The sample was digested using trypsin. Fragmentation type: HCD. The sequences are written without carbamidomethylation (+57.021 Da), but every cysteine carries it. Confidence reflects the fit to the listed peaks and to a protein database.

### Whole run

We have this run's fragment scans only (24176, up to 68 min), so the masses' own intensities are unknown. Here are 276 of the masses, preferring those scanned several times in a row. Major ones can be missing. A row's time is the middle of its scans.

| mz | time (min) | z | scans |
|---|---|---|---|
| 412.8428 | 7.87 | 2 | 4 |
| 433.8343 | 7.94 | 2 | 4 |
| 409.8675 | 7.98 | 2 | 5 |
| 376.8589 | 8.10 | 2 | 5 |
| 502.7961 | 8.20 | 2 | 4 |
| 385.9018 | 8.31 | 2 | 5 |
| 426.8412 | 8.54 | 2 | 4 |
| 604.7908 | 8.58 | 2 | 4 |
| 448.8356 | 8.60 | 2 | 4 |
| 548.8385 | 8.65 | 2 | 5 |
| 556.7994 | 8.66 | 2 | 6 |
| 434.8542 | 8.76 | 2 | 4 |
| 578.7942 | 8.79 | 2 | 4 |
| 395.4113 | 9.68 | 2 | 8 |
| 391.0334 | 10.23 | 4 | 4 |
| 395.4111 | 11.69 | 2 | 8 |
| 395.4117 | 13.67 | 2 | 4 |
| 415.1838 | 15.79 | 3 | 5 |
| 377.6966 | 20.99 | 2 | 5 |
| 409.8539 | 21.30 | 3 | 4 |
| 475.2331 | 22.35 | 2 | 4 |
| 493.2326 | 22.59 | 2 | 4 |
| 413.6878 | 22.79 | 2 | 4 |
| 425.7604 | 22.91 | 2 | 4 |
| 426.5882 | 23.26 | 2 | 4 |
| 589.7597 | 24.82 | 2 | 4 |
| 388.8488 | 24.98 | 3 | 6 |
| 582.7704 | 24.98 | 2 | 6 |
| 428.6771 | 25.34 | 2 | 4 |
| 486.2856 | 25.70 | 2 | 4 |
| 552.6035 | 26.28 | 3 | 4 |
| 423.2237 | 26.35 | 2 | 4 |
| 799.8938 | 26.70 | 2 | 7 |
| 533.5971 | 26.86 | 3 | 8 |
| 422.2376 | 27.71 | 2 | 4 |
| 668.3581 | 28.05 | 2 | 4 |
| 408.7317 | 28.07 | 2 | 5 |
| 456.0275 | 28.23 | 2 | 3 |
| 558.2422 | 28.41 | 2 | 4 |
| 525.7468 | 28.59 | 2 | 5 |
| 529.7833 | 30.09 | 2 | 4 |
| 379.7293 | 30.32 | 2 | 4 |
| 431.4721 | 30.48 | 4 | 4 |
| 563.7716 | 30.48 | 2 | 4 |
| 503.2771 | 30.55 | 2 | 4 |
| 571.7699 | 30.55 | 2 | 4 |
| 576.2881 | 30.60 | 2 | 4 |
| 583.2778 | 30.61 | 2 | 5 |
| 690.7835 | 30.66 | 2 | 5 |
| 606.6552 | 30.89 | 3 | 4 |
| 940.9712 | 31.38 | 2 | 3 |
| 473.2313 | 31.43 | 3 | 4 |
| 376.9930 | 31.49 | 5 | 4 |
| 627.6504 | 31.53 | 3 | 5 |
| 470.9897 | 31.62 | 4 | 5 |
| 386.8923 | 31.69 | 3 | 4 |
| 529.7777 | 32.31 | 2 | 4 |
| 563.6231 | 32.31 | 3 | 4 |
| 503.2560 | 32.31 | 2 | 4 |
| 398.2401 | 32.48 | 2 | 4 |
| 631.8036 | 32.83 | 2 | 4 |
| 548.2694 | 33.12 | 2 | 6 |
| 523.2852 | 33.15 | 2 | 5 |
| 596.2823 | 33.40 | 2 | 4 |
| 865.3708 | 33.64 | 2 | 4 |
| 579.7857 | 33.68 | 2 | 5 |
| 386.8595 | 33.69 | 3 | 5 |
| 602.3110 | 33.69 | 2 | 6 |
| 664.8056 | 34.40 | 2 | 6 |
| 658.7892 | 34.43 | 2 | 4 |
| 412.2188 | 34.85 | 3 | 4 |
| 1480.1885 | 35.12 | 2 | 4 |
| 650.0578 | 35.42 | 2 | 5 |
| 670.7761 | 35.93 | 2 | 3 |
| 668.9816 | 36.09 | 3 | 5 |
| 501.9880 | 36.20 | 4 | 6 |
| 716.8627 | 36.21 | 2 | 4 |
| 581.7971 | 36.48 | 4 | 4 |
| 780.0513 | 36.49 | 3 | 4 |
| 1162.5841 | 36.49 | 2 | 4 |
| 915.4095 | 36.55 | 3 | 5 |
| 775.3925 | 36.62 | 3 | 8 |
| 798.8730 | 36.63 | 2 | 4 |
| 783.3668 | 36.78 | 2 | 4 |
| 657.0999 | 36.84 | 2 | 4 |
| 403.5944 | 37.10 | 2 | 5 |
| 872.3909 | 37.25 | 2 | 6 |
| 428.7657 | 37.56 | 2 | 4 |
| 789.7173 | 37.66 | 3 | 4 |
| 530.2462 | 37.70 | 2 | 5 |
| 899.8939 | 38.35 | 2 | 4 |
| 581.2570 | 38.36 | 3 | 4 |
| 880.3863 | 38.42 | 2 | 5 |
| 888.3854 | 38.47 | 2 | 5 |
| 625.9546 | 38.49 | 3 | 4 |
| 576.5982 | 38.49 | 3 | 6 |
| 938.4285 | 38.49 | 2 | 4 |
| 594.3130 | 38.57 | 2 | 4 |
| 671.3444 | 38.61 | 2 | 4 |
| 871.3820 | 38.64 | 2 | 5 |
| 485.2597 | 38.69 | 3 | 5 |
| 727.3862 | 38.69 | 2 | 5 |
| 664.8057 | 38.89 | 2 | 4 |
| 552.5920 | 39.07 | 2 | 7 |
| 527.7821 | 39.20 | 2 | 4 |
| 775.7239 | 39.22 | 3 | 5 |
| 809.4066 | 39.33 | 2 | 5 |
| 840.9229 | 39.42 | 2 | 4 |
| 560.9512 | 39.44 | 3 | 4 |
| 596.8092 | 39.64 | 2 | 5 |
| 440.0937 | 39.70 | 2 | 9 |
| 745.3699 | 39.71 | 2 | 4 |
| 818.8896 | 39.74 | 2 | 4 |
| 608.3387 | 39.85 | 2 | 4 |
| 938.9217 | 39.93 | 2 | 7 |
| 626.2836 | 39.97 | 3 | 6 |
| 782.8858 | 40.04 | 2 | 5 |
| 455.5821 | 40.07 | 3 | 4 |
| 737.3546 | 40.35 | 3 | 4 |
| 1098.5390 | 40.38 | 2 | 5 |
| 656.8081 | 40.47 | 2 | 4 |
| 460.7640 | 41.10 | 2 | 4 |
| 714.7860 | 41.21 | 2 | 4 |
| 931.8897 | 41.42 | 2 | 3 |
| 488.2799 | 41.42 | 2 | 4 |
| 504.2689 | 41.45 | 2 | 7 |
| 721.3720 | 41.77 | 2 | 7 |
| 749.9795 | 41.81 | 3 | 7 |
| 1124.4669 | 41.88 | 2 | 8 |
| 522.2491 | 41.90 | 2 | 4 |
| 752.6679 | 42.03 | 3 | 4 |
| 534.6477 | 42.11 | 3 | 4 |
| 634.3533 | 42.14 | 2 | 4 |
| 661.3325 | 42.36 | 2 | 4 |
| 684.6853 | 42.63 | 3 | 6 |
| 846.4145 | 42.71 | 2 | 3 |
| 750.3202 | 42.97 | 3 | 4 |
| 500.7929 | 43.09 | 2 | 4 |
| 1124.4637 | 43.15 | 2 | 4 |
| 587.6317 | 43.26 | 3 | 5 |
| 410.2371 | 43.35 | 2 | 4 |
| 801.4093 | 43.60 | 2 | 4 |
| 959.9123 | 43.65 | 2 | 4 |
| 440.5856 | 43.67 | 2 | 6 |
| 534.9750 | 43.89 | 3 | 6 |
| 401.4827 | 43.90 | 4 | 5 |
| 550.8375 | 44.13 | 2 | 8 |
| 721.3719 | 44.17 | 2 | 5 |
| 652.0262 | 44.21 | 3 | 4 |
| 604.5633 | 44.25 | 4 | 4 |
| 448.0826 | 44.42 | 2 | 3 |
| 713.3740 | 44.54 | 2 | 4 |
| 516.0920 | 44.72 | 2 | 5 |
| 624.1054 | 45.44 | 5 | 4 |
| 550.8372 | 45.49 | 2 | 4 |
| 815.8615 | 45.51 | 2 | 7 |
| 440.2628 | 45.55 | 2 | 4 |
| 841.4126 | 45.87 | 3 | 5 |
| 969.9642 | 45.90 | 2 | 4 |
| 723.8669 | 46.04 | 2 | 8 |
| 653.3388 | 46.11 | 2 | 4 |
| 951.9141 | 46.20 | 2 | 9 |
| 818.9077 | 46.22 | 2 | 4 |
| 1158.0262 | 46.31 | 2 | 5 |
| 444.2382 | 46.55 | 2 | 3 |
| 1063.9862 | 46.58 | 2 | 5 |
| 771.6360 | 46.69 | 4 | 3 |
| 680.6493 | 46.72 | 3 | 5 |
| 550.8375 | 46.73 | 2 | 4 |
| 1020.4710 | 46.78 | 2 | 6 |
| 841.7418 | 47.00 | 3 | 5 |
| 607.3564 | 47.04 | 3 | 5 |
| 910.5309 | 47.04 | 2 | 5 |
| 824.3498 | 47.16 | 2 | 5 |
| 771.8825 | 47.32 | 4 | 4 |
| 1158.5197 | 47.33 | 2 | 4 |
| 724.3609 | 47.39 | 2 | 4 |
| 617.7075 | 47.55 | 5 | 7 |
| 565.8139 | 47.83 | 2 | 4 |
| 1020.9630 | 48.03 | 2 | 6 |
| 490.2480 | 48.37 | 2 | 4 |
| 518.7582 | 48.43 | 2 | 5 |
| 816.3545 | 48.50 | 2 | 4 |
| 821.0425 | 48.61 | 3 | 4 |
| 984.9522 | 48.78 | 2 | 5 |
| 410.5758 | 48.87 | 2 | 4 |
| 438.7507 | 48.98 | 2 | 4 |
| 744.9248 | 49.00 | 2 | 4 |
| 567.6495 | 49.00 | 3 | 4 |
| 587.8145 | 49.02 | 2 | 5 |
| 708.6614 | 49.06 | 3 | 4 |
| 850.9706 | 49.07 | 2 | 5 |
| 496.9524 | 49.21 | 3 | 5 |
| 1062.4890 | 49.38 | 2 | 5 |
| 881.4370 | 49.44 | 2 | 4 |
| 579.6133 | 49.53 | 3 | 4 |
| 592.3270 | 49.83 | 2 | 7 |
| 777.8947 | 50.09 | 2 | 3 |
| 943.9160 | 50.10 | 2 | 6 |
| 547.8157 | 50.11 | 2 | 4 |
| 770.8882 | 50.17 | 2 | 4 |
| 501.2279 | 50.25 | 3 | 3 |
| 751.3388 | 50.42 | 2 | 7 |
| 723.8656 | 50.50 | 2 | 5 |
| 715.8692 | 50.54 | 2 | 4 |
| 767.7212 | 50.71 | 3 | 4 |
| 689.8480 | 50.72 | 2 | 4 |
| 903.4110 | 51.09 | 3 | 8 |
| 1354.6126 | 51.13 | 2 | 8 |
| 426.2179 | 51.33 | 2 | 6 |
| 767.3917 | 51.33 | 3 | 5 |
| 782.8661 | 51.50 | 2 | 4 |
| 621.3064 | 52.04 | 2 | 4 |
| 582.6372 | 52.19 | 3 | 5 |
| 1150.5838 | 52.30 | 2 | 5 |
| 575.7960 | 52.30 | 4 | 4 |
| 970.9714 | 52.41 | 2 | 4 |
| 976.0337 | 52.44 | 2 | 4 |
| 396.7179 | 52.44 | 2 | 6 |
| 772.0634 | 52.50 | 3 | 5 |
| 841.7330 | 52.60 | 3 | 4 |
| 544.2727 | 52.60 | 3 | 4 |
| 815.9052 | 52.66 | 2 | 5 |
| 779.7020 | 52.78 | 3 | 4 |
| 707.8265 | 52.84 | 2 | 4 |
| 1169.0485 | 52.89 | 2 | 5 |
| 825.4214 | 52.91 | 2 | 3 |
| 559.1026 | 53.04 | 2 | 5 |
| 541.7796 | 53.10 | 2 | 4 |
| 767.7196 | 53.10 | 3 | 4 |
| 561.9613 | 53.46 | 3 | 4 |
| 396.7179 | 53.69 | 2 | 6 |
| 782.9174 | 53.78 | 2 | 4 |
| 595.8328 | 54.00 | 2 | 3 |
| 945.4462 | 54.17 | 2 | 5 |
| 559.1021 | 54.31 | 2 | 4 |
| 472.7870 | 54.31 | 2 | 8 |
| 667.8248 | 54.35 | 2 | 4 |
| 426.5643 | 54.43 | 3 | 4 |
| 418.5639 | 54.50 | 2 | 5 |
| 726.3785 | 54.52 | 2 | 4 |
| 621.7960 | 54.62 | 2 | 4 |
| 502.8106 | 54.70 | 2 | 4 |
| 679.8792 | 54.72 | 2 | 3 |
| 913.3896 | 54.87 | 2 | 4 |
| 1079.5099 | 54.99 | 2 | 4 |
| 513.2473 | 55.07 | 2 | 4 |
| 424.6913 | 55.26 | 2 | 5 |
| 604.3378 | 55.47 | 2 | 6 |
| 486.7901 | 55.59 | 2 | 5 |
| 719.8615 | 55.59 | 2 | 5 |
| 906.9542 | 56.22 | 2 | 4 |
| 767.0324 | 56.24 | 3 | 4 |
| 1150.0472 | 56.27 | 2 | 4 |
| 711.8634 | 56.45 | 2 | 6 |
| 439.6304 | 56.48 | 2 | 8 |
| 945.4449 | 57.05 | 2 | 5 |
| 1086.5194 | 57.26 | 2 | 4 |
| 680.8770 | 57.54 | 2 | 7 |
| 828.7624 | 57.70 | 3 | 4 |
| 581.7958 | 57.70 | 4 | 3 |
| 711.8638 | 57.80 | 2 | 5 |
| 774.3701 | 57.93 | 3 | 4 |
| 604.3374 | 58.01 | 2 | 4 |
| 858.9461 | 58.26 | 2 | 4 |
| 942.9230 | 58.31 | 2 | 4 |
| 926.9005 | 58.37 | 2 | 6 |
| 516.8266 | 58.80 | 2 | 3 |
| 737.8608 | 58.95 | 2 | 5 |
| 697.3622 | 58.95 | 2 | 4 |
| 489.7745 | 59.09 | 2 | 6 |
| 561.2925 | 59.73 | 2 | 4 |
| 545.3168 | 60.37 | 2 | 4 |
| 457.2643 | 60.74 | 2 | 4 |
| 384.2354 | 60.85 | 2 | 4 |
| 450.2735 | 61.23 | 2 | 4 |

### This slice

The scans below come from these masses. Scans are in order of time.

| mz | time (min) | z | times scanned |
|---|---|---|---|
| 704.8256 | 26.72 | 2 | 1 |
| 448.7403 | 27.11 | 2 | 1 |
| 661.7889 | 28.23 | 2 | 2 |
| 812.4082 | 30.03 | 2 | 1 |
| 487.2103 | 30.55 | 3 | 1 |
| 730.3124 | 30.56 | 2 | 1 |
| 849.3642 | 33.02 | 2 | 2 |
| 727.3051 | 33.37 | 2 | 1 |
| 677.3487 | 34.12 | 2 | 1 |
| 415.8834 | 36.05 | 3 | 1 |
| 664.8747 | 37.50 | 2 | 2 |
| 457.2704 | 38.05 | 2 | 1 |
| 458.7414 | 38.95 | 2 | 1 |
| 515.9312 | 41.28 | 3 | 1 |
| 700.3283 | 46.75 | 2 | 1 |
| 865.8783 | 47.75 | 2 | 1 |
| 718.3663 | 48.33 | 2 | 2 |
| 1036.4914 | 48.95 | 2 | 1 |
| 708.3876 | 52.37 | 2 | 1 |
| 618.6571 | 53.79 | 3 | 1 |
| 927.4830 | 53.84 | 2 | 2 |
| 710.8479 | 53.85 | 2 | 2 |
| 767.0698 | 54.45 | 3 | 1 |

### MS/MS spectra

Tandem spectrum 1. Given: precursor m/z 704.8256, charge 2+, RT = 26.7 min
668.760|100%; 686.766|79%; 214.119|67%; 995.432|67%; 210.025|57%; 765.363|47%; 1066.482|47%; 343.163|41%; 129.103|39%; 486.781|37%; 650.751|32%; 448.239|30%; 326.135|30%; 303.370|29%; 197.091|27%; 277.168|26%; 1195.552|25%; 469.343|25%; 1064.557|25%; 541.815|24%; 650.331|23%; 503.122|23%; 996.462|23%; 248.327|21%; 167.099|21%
Peptide call: VNEATEDTTEATK [90%]
Peak labels: y4 at 448.239, y6 at 650.331, y7 at 765.363, y10 at 1066.482, y11 at 1195.552, b2 at 214.119, b3 at 343.163, y1-H2O at 129.103, b2-NH3 at 197.091, b3-NH3 at 326.135

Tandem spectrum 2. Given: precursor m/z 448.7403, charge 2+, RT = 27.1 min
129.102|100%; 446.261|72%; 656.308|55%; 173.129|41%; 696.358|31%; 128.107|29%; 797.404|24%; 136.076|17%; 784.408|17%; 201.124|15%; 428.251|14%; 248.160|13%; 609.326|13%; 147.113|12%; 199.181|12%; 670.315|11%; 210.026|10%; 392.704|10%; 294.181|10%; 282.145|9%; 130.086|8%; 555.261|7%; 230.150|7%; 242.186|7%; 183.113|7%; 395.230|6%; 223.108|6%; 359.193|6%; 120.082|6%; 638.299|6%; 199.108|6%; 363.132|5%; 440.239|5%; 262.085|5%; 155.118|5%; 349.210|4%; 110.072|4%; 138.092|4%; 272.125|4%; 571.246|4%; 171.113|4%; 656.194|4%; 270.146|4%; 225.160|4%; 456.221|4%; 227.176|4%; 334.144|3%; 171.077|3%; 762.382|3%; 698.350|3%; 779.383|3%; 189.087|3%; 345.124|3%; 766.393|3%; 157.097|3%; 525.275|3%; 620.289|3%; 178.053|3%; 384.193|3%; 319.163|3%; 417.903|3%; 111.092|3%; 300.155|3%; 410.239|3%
Peptide call: VTSYPTTK [99%]
Peak labels: y1 at 147.113, y2 at 248.160, y3 at 349.210, y4 at 446.261, y5 at 609.326, y6 at 696.358, y7 at 797.404, b2 at 201.124, y1-H2O at 129.102, y1-NH3 at 130.086, y2-H2O at 230.150, y4-H2O at 428.251, b2-H2O at 183.113, b3-H2O at 270.146, a2 at 173.129, TS-H2O internal at 171.077, PT-CO internal at 171.113, TS internal at 189.087, PT internal at 199.108, PTT-H2O internal at 282.145, PTT internal at 300.155, immonium Y at 136.076

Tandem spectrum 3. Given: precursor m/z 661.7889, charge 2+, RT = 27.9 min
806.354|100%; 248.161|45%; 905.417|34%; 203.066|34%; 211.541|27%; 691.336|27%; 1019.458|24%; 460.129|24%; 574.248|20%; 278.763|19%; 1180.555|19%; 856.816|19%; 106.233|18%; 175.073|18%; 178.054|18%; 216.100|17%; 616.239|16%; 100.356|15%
Peptide call: SDTNVDDNDVTK [99%]
Peak labels: y2 at 248.161, y6 at 691.336, y7 at 806.354, y8 at 905.417, y9 at 1019.458, b2 at 203.066, a2 at 175.073, TN internal at 216.100, DDND internal at 460.129

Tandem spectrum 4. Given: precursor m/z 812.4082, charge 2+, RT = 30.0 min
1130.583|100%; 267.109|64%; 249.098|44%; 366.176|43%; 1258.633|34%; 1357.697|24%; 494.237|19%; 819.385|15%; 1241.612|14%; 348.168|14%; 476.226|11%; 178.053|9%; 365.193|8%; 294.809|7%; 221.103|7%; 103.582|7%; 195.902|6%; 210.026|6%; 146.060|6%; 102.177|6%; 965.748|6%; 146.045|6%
Peptide call: EHVQPTLSETAQQR [90%]
Peak labels: y7 at 819.385, y10 at 1130.583, y11 at 1258.633, y12 at 1357.697, b2 at 267.109, b3 at 366.176, b4 at 494.237, y11-NH3 at 1241.612, b2-H2O at 249.098, b3-H2O at 348.168, b4-H2O at 476.226, HVQ internal at 365.193

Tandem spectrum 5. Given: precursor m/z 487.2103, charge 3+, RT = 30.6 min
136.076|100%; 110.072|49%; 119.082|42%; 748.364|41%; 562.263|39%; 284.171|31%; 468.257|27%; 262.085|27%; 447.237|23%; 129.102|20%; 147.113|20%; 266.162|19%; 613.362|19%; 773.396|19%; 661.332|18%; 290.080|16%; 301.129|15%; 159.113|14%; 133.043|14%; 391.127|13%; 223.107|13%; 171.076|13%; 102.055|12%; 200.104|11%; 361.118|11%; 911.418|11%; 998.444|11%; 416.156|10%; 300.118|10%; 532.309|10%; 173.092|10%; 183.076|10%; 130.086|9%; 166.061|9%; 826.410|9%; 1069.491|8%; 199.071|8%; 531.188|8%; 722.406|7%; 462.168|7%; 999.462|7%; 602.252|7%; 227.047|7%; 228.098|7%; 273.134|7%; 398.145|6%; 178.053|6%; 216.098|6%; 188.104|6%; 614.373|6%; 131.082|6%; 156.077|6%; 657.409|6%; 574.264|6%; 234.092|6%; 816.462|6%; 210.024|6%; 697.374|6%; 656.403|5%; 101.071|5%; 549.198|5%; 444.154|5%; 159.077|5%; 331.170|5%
Peptide call: TCEASYSVDYHK [99%]
Peak labels: y1 at 147.113, y2 at 284.171, y3 at 447.237, y4 at 562.263, y5 at 661.332, y5++ at 331.170, y6 at 748.364, y7 at 911.418, y8 at 998.444, y9 at 1069.491, b2 at 262.085, b3 at 391.127, b4 at 462.168, b5 at 549.198, y1-H2O at 129.102, y1-NH3 at 130.086, y2-H2O at 266.162, b4-H2O at 444.154, b5-H2O at 531.188, a2 at 234.092, AS-CO internal at 131.082, AS internal at 159.077, YH-CO internal at 273.134, CE internal at 290.080, YH internal at 301.129, CEA internal at 361.118, DYH internal at 416.156, immonium E at 102.055, immonium H at 110.072, immonium C(cam) at 133.043, immonium Y at 136.076

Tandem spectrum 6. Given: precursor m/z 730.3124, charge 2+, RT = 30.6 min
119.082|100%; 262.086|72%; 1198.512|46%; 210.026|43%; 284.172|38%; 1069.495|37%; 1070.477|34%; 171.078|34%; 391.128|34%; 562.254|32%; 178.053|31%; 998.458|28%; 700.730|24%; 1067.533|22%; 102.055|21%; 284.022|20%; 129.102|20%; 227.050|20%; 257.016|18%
Same neutral mass as scan 5, in a different charge state and at about the same time. Recurring here: that scan's b2, b3, y2, y8 and y9.
Peptide call: TCEASYSVDYHK [90%]
Peak labels: y2 at 284.172, y8 at 998.458, y9 at 1069.495, b2 at 262.086, b3 at 391.128, y1-H2O at 129.102, immonium E at 102.055

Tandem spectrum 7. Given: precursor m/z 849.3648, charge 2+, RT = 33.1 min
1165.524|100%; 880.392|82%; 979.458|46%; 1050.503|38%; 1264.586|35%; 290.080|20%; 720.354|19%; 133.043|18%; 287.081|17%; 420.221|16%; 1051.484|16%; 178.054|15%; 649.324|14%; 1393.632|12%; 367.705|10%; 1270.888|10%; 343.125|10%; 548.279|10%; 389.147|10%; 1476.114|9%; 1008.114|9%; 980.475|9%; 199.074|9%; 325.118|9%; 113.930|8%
Peptide call: GSCEVDAVCATQSGTR [99%]
Peak labels: y4 at 420.221, y5 at 548.279, y6 at 649.324, y7 at 720.354, y8 at 880.392, y9 at 979.458, y10 at 1050.503, y11 at 1165.524, y12 at 1264.586, y13 at 1393.632, b3-H2O at 287.081, CE internal at 290.080, CEV internal at 389.147, immonium C(cam) at 133.043

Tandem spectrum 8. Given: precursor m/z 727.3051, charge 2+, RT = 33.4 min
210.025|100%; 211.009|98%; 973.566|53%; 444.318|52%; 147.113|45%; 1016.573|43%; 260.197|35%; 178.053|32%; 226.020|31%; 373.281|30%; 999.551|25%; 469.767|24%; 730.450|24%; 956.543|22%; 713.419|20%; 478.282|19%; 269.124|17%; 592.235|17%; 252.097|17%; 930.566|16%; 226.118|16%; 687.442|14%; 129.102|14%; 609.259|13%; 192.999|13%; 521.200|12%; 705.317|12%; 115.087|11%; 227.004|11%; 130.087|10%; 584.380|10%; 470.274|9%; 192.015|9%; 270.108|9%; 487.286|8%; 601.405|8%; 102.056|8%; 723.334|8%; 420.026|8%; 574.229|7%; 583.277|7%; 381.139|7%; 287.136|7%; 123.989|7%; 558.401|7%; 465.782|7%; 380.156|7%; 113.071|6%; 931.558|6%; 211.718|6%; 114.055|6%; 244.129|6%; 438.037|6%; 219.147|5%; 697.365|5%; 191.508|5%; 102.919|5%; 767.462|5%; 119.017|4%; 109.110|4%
Peptide call: no reliable match

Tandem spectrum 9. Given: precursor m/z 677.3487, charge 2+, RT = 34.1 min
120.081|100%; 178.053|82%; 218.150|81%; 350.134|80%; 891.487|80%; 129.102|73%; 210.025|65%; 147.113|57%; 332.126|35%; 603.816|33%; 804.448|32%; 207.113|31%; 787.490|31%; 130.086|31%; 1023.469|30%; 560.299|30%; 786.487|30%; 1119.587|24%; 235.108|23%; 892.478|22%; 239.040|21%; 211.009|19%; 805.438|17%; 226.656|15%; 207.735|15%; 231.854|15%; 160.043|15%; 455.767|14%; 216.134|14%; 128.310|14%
Peptide call: FSDLSKDETIAK [99%]
Peak labels: y1 at 147.113, y2 at 218.150, y7 at 804.448, y8 at 891.487, y10 at 1119.587, y10++ at 560.299, y11++ at 603.816, b2 at 235.108, b3 at 350.134, b9 at 1023.469, y1-H2O at 129.102, y1-NH3 at 130.086, b3-H2O at 332.126, a2 at 207.113, SK internal at 216.134, immonium F at 120.081

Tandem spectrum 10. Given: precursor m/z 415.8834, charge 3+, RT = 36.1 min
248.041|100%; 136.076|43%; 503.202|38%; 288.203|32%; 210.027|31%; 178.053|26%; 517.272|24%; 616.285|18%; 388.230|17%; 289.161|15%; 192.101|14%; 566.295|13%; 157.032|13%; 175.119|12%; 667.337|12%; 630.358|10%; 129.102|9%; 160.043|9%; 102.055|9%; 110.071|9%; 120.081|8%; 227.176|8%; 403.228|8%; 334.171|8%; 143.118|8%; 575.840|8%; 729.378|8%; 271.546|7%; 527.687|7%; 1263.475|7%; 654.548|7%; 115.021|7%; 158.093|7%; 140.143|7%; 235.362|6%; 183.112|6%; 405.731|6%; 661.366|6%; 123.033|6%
Peptide call: RGCELLEVGGR [99%]
Peak labels: y1 at 175.119, y3 at 289.161, y4 at 388.230, y5 at 517.272, y6 at 630.358, b4 at 503.202, b5 at 616.285, b6 at 729.378, y1-NH3 at 158.093, immonium E at 102.055

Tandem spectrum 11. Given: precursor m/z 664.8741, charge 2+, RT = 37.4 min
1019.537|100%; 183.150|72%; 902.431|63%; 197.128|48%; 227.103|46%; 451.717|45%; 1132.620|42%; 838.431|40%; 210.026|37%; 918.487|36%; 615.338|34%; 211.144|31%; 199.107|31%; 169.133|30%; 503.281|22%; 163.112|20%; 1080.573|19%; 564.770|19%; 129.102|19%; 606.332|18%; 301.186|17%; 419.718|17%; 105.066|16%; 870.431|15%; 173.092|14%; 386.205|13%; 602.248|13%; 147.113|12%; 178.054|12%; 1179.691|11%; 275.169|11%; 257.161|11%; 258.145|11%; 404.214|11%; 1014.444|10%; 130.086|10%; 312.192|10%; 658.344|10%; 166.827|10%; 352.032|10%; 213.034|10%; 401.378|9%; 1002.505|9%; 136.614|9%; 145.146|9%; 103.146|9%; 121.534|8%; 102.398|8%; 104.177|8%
Peptide call: VPITSNTIVEQK [99%]
Peak labels: y1 at 147.113, y2 at 275.169, y3 at 404.214, y4 at 503.281, y8 at 918.487, y9 at 1019.537, y10 at 1132.620, y11++ at 615.338, b2 at 197.128, y1-H2O at 129.102, y1-NH3 at 130.086, y2-H2O at 257.161, y2-NH3 at 258.145, y3-H2O at 386.205, y9-NH3 at 1002.505, y11-H2O++ at 606.332, a2 at 169.133, PIT internal at 312.192

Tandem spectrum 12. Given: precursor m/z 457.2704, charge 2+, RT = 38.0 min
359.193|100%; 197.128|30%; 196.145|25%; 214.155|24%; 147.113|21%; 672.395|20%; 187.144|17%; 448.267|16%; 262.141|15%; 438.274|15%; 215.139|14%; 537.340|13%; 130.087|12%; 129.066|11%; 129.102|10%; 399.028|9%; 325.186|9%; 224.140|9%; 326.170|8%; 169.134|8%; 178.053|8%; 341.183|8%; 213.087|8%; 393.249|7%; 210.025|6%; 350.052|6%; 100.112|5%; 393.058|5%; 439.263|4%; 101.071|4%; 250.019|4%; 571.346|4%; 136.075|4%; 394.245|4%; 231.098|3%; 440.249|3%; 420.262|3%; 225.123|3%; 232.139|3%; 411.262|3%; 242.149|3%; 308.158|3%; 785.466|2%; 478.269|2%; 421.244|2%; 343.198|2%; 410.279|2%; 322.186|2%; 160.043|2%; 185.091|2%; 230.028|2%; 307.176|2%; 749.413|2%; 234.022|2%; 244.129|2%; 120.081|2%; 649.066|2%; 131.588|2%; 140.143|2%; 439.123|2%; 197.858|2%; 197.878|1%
Peptide call: QITIVPDK [99%]
Peak labels: y1 at 147.113, y2 at 262.141, y3 at 359.193, y5 at 571.346, y6 at 672.395, y7++ at 393.249, b2 at 242.149, b3 at 343.198, y1-H2O at 129.102, y1-NH3 at 130.087, y2-H2O at 244.129, y3-H2O at 341.183, y4-H2O at 440.249, b2-H2O at 224.140, b2-NH3 at 225.123, b3-H2O at 325.186, b3-NH3 at 326.170, b4-H2O at 438.274, b5-H2O at 537.340, b7-H2O at 749.413, a1 at 101.071, a2 at 214.155, parent-H2O++ at 448.267, VP-CO internal at 169.134, PD-CO internal at 185.091, IT-CO internal at 187.144, VP internal at 197.128, PD internal at 213.087, IT internal at 215.139, TIVP internal at 411.262

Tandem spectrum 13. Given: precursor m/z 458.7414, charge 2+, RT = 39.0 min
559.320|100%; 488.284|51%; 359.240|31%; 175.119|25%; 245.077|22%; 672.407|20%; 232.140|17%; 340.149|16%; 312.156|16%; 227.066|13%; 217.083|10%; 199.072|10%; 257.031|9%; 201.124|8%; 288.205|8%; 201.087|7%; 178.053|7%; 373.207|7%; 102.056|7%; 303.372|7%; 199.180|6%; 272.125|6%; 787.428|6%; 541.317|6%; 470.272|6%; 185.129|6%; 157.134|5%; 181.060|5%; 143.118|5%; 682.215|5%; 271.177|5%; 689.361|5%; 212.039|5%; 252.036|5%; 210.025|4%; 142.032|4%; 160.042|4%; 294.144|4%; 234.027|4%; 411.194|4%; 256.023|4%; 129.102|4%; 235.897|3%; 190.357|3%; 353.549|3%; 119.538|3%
Peptide call: EDIAEAIR [99%]
Peak labels: y1 at 175.119, y2 at 288.205, y3 at 359.240, y4 at 488.284, y5 at 559.320, y6 at 672.407, y7 at 787.428, b2 at 245.077, y2-NH3 at 271.177, y4-H2O at 470.272, b2-H2O at 227.066, b3-H2O at 340.149, a1 at 102.056, a2 at 217.083, IA-CO internal at 157.134, IA internal at 185.129, AE internal at 201.087, AEA internal at 272.125

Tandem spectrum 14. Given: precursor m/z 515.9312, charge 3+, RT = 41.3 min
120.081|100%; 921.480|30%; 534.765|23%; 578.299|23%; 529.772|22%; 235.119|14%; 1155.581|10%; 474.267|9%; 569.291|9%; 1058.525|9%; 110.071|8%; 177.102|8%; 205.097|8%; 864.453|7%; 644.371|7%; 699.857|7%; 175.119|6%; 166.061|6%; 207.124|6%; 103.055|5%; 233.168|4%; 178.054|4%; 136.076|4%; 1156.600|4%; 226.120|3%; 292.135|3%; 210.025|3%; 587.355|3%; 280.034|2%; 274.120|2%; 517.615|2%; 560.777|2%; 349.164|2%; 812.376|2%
Peptide call: FGSVPHGGYGLGLER [99%]
Peak labels: y1 at 175.119, y4 at 474.267, y5 at 587.355, y6 at 644.371, y8 at 864.453, y9 at 921.480, y10 at 1058.525, y10++ at 529.772, y11 at 1155.581, y11++ at 578.299, y14++ at 699.857, b2 at 205.097, y11-H2O++ at 569.291, b3-H2O at 274.120, a2 at 177.102, PH-CO internal at 207.124, PH internal at 235.119, PHGG internal at 349.164, immonium H at 110.071, immonium F at 120.081, immonium Y at 136.076

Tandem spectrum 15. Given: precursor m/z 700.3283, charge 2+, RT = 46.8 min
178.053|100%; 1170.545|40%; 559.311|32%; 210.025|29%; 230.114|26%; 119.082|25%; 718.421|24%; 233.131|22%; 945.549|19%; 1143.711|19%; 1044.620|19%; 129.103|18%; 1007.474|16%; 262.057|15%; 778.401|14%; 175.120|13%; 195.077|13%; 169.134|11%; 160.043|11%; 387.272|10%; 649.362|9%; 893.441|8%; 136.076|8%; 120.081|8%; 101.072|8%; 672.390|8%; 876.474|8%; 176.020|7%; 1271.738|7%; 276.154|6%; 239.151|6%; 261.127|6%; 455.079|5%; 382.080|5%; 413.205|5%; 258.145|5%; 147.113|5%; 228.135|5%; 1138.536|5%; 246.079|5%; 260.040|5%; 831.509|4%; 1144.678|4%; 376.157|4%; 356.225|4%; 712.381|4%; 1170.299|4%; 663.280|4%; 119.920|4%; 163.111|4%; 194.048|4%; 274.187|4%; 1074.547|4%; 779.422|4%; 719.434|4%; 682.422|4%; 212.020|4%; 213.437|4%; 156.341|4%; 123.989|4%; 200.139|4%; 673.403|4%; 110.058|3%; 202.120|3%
Peptide call: TQYNDEFDLVR [99%]
Peak labels: y1 at 175.120, y2 at 274.187, y3 at 387.272, y5 at 649.362, y6 at 778.401, y7 at 893.441, y8 at 1007.474, y9 at 1170.545, b2 at 230.114, b3-NH3 at 376.157, a2 at 202.120, immonium Q at 101.072, immonium F at 120.081, immonium Y at 136.076
Likely co-fragmented peptide: KQVVNIPSFIVR (2+), giving b6 at 682.422, y6 at 718.421, y7 at 831.509, y8 at 945.549, y9 at 1044.620

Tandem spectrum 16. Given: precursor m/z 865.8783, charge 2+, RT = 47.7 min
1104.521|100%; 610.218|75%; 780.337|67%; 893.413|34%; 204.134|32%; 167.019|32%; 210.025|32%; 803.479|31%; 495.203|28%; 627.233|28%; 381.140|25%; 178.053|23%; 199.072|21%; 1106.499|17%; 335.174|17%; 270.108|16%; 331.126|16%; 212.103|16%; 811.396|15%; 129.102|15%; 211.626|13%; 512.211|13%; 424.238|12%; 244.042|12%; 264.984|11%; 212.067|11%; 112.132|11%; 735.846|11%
Peptide call: [Gln->pyro-Glu]-QASENNPNLGIDCMGK [90%]
Peak labels: y2 at 204.134, y3 at 335.174, y4 at 495.203, y7 at 780.337, y8 at 893.413, y10 at 1104.521, b3 at 270.108, b6 at 627.233, y1-H2O at 129.102, b4-H2O at 381.140, NP internal at 212.103, SEN internal at 331.126

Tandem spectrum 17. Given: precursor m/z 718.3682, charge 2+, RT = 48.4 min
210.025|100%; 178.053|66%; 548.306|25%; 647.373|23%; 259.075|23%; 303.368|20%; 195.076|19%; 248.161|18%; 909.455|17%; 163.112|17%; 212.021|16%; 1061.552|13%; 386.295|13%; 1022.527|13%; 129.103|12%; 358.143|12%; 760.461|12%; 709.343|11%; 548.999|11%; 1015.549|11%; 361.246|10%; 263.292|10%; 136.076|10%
Peptide call: QM[Oxidation]VDWIVSNVTK [90%]
Peak labels: y2 at 248.161, y5 at 548.306, y6 at 647.373, y7 at 760.461, y1-H2O at 129.103, b2-NH3 at 259.075, b3-NH3 at 358.143

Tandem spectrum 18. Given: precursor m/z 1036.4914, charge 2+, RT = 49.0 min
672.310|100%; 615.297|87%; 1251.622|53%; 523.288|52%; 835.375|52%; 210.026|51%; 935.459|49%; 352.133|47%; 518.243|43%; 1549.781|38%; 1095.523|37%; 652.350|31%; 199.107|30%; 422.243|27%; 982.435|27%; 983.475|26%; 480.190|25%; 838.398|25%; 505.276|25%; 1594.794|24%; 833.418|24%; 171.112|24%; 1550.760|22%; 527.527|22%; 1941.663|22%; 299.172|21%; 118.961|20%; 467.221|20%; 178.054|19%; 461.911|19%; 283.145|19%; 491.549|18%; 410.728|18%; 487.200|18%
Peptide call: FGM[Oxidation]QPSRGVLFYGPPGCGK as its M+1 isotope [85%]
Peak labels: y5 at 518.243, y6 at 615.297, y7 at 672.310, y8 at 835.375, y9 at 982.435, y10 at 1095.523, y12 at 1251.622, b3 at 352.133, b4 at 480.190, VLFY internal at 523.288

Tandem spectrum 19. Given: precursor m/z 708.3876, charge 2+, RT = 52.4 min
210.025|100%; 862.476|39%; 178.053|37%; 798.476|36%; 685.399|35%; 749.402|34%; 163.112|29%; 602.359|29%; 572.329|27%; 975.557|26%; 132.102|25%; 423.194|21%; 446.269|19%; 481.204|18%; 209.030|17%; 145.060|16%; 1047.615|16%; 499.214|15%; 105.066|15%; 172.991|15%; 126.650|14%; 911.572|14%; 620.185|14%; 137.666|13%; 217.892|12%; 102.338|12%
Peptide call: SGAGPALLM[Oxidation]GVLASR [99%]
Peak labels: y4 at 446.269, y6 at 602.359, y8 at 862.476, y9 at 975.557, y11++ at 572.329, b2 at 145.060, y7-CH4SO at 685.399, y8-CH4SO at 798.476, b6-H2O at 423.194

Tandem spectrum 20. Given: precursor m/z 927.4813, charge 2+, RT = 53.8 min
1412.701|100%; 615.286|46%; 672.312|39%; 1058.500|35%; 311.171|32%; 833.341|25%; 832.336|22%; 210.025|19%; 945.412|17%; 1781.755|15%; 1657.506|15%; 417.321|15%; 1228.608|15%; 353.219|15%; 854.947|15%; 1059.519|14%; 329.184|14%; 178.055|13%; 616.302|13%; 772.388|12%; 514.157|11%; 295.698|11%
Peptide call: LGLSAPSGILLCGPPGCGK [90%]
Peak labels: y6 at 615.286, y7 at 672.312, y8 at 832.336, y9 at 945.412, y10 at 1058.500, y12 at 1228.608, y14 at 1412.701, b4-H2O at 353.219

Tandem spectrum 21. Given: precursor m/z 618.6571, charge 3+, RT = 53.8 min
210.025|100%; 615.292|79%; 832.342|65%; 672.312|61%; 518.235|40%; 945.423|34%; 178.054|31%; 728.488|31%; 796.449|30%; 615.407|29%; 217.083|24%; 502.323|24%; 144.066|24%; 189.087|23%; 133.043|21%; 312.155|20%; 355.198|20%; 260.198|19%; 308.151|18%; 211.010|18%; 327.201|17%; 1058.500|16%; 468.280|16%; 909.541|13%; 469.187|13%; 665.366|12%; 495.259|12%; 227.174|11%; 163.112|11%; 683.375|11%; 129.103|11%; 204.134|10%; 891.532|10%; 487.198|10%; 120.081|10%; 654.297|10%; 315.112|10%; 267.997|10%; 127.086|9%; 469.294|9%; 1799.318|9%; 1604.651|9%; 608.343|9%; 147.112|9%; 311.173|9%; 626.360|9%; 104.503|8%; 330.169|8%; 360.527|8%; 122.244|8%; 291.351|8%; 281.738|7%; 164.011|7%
Same neutral mass as scan 20, at another charge and at about the same time. Shared peaks include that scan's y6, y7, y8, y9 and y10.
Peptide call: LGLSAPSGILLCGPPGCGK [99%]
Peak labels: y1 at 147.112, y2 at 204.134, y5 at 518.235, y6 at 615.292, y6++ at 308.151, y7 at 672.312, y8 at 832.342, y9 at 945.423, y10 at 1058.500, b7 at 626.360, b8 at 683.375, b9 at 796.449, b10 at 909.541, y1-H2O at 129.103, b7-H2O at 608.343, b8-H2O at 665.366, b10-H2O at 891.532, IL internal at 227.174, CGP internal at 315.112, PSGI internal at 355.198, PSGIL internal at 468.280, PPGCG internal at 469.187, immonium C(cam) at 133.043

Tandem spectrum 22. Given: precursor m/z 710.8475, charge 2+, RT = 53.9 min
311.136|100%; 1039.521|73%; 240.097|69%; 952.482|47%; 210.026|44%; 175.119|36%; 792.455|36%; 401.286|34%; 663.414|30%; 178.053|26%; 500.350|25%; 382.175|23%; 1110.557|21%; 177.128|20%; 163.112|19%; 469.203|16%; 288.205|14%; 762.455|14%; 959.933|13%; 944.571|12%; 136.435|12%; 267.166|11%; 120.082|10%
Peptide call: [Gln->pyro-Glu]-QQAASCEYVLLR [99%]
Peak labels: y1 at 175.119, y2 at 288.205, y3 at 401.286, y4 at 500.350, y5 at 663.414, y6 at 792.455, y7 at 952.482, y8 at 1039.521, y9 at 1110.557, b2 at 240.097, b3 at 311.136, b4 at 382.175, b5 at 469.203

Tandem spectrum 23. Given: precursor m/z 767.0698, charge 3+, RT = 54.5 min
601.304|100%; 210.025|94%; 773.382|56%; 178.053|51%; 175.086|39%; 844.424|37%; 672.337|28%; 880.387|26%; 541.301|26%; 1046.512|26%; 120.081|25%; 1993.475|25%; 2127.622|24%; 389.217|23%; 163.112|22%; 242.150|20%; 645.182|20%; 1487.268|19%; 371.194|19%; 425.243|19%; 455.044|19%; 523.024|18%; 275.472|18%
Peptide call: VDLAAALSSPEVVTTATAPGNASR as its M+1 isotope [90%]
Peak labels: y6 at 601.304, y7 at 672.337, y8 at 773.382, y9 at 844.424, y11 at 1046.512, b6 at 541.301

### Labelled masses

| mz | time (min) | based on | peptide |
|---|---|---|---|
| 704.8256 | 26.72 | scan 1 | VNEATEDTTEATK |
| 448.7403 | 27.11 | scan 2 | VTSYPTTK |
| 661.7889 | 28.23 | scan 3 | SDTNVDDNDVTK |
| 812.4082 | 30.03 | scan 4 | EHVQPTLSETAQQR |
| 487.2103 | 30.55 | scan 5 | TCEASYSVDYHK |
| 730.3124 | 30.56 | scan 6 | TCEASYSVDYHK |
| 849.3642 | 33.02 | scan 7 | GSCEVDAVCATQSGTR |
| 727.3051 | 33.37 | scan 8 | unlabelled |
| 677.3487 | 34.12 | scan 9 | FSDLSKDETIAK |
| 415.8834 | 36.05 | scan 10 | RGCELLEVGGR |
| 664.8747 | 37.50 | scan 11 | VPITSNTIVEQK |
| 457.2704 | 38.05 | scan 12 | QITIVPDK |
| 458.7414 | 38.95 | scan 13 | EDIAEAIR |
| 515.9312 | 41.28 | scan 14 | FGSVPHGGYGLGLER |
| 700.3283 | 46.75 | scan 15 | TQYNDEFDLVR |
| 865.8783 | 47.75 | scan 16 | [Gln->pyro-Glu]-QASENNPNLGIDCMGK |
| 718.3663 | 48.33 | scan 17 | QM[Oxidation]VDWIVSNVTK |
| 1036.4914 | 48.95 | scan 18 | FGM[Oxidation]QPSRGVLFYGPPGCGK as its M+1 isotope |
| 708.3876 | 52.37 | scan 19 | SGAGPALLM[Oxidation]GVLASR |
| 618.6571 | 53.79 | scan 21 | LGLSAPSGILLCGPPGCGK |
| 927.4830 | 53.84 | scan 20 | LGLSAPSGILLCGPPGCGK |
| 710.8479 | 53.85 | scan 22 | [Gln->pyro-Glu]-QQAASCEYVLLR |
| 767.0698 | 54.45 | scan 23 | VDLAAALSSPEVVTTATAPGNASR as its M+1 isotope |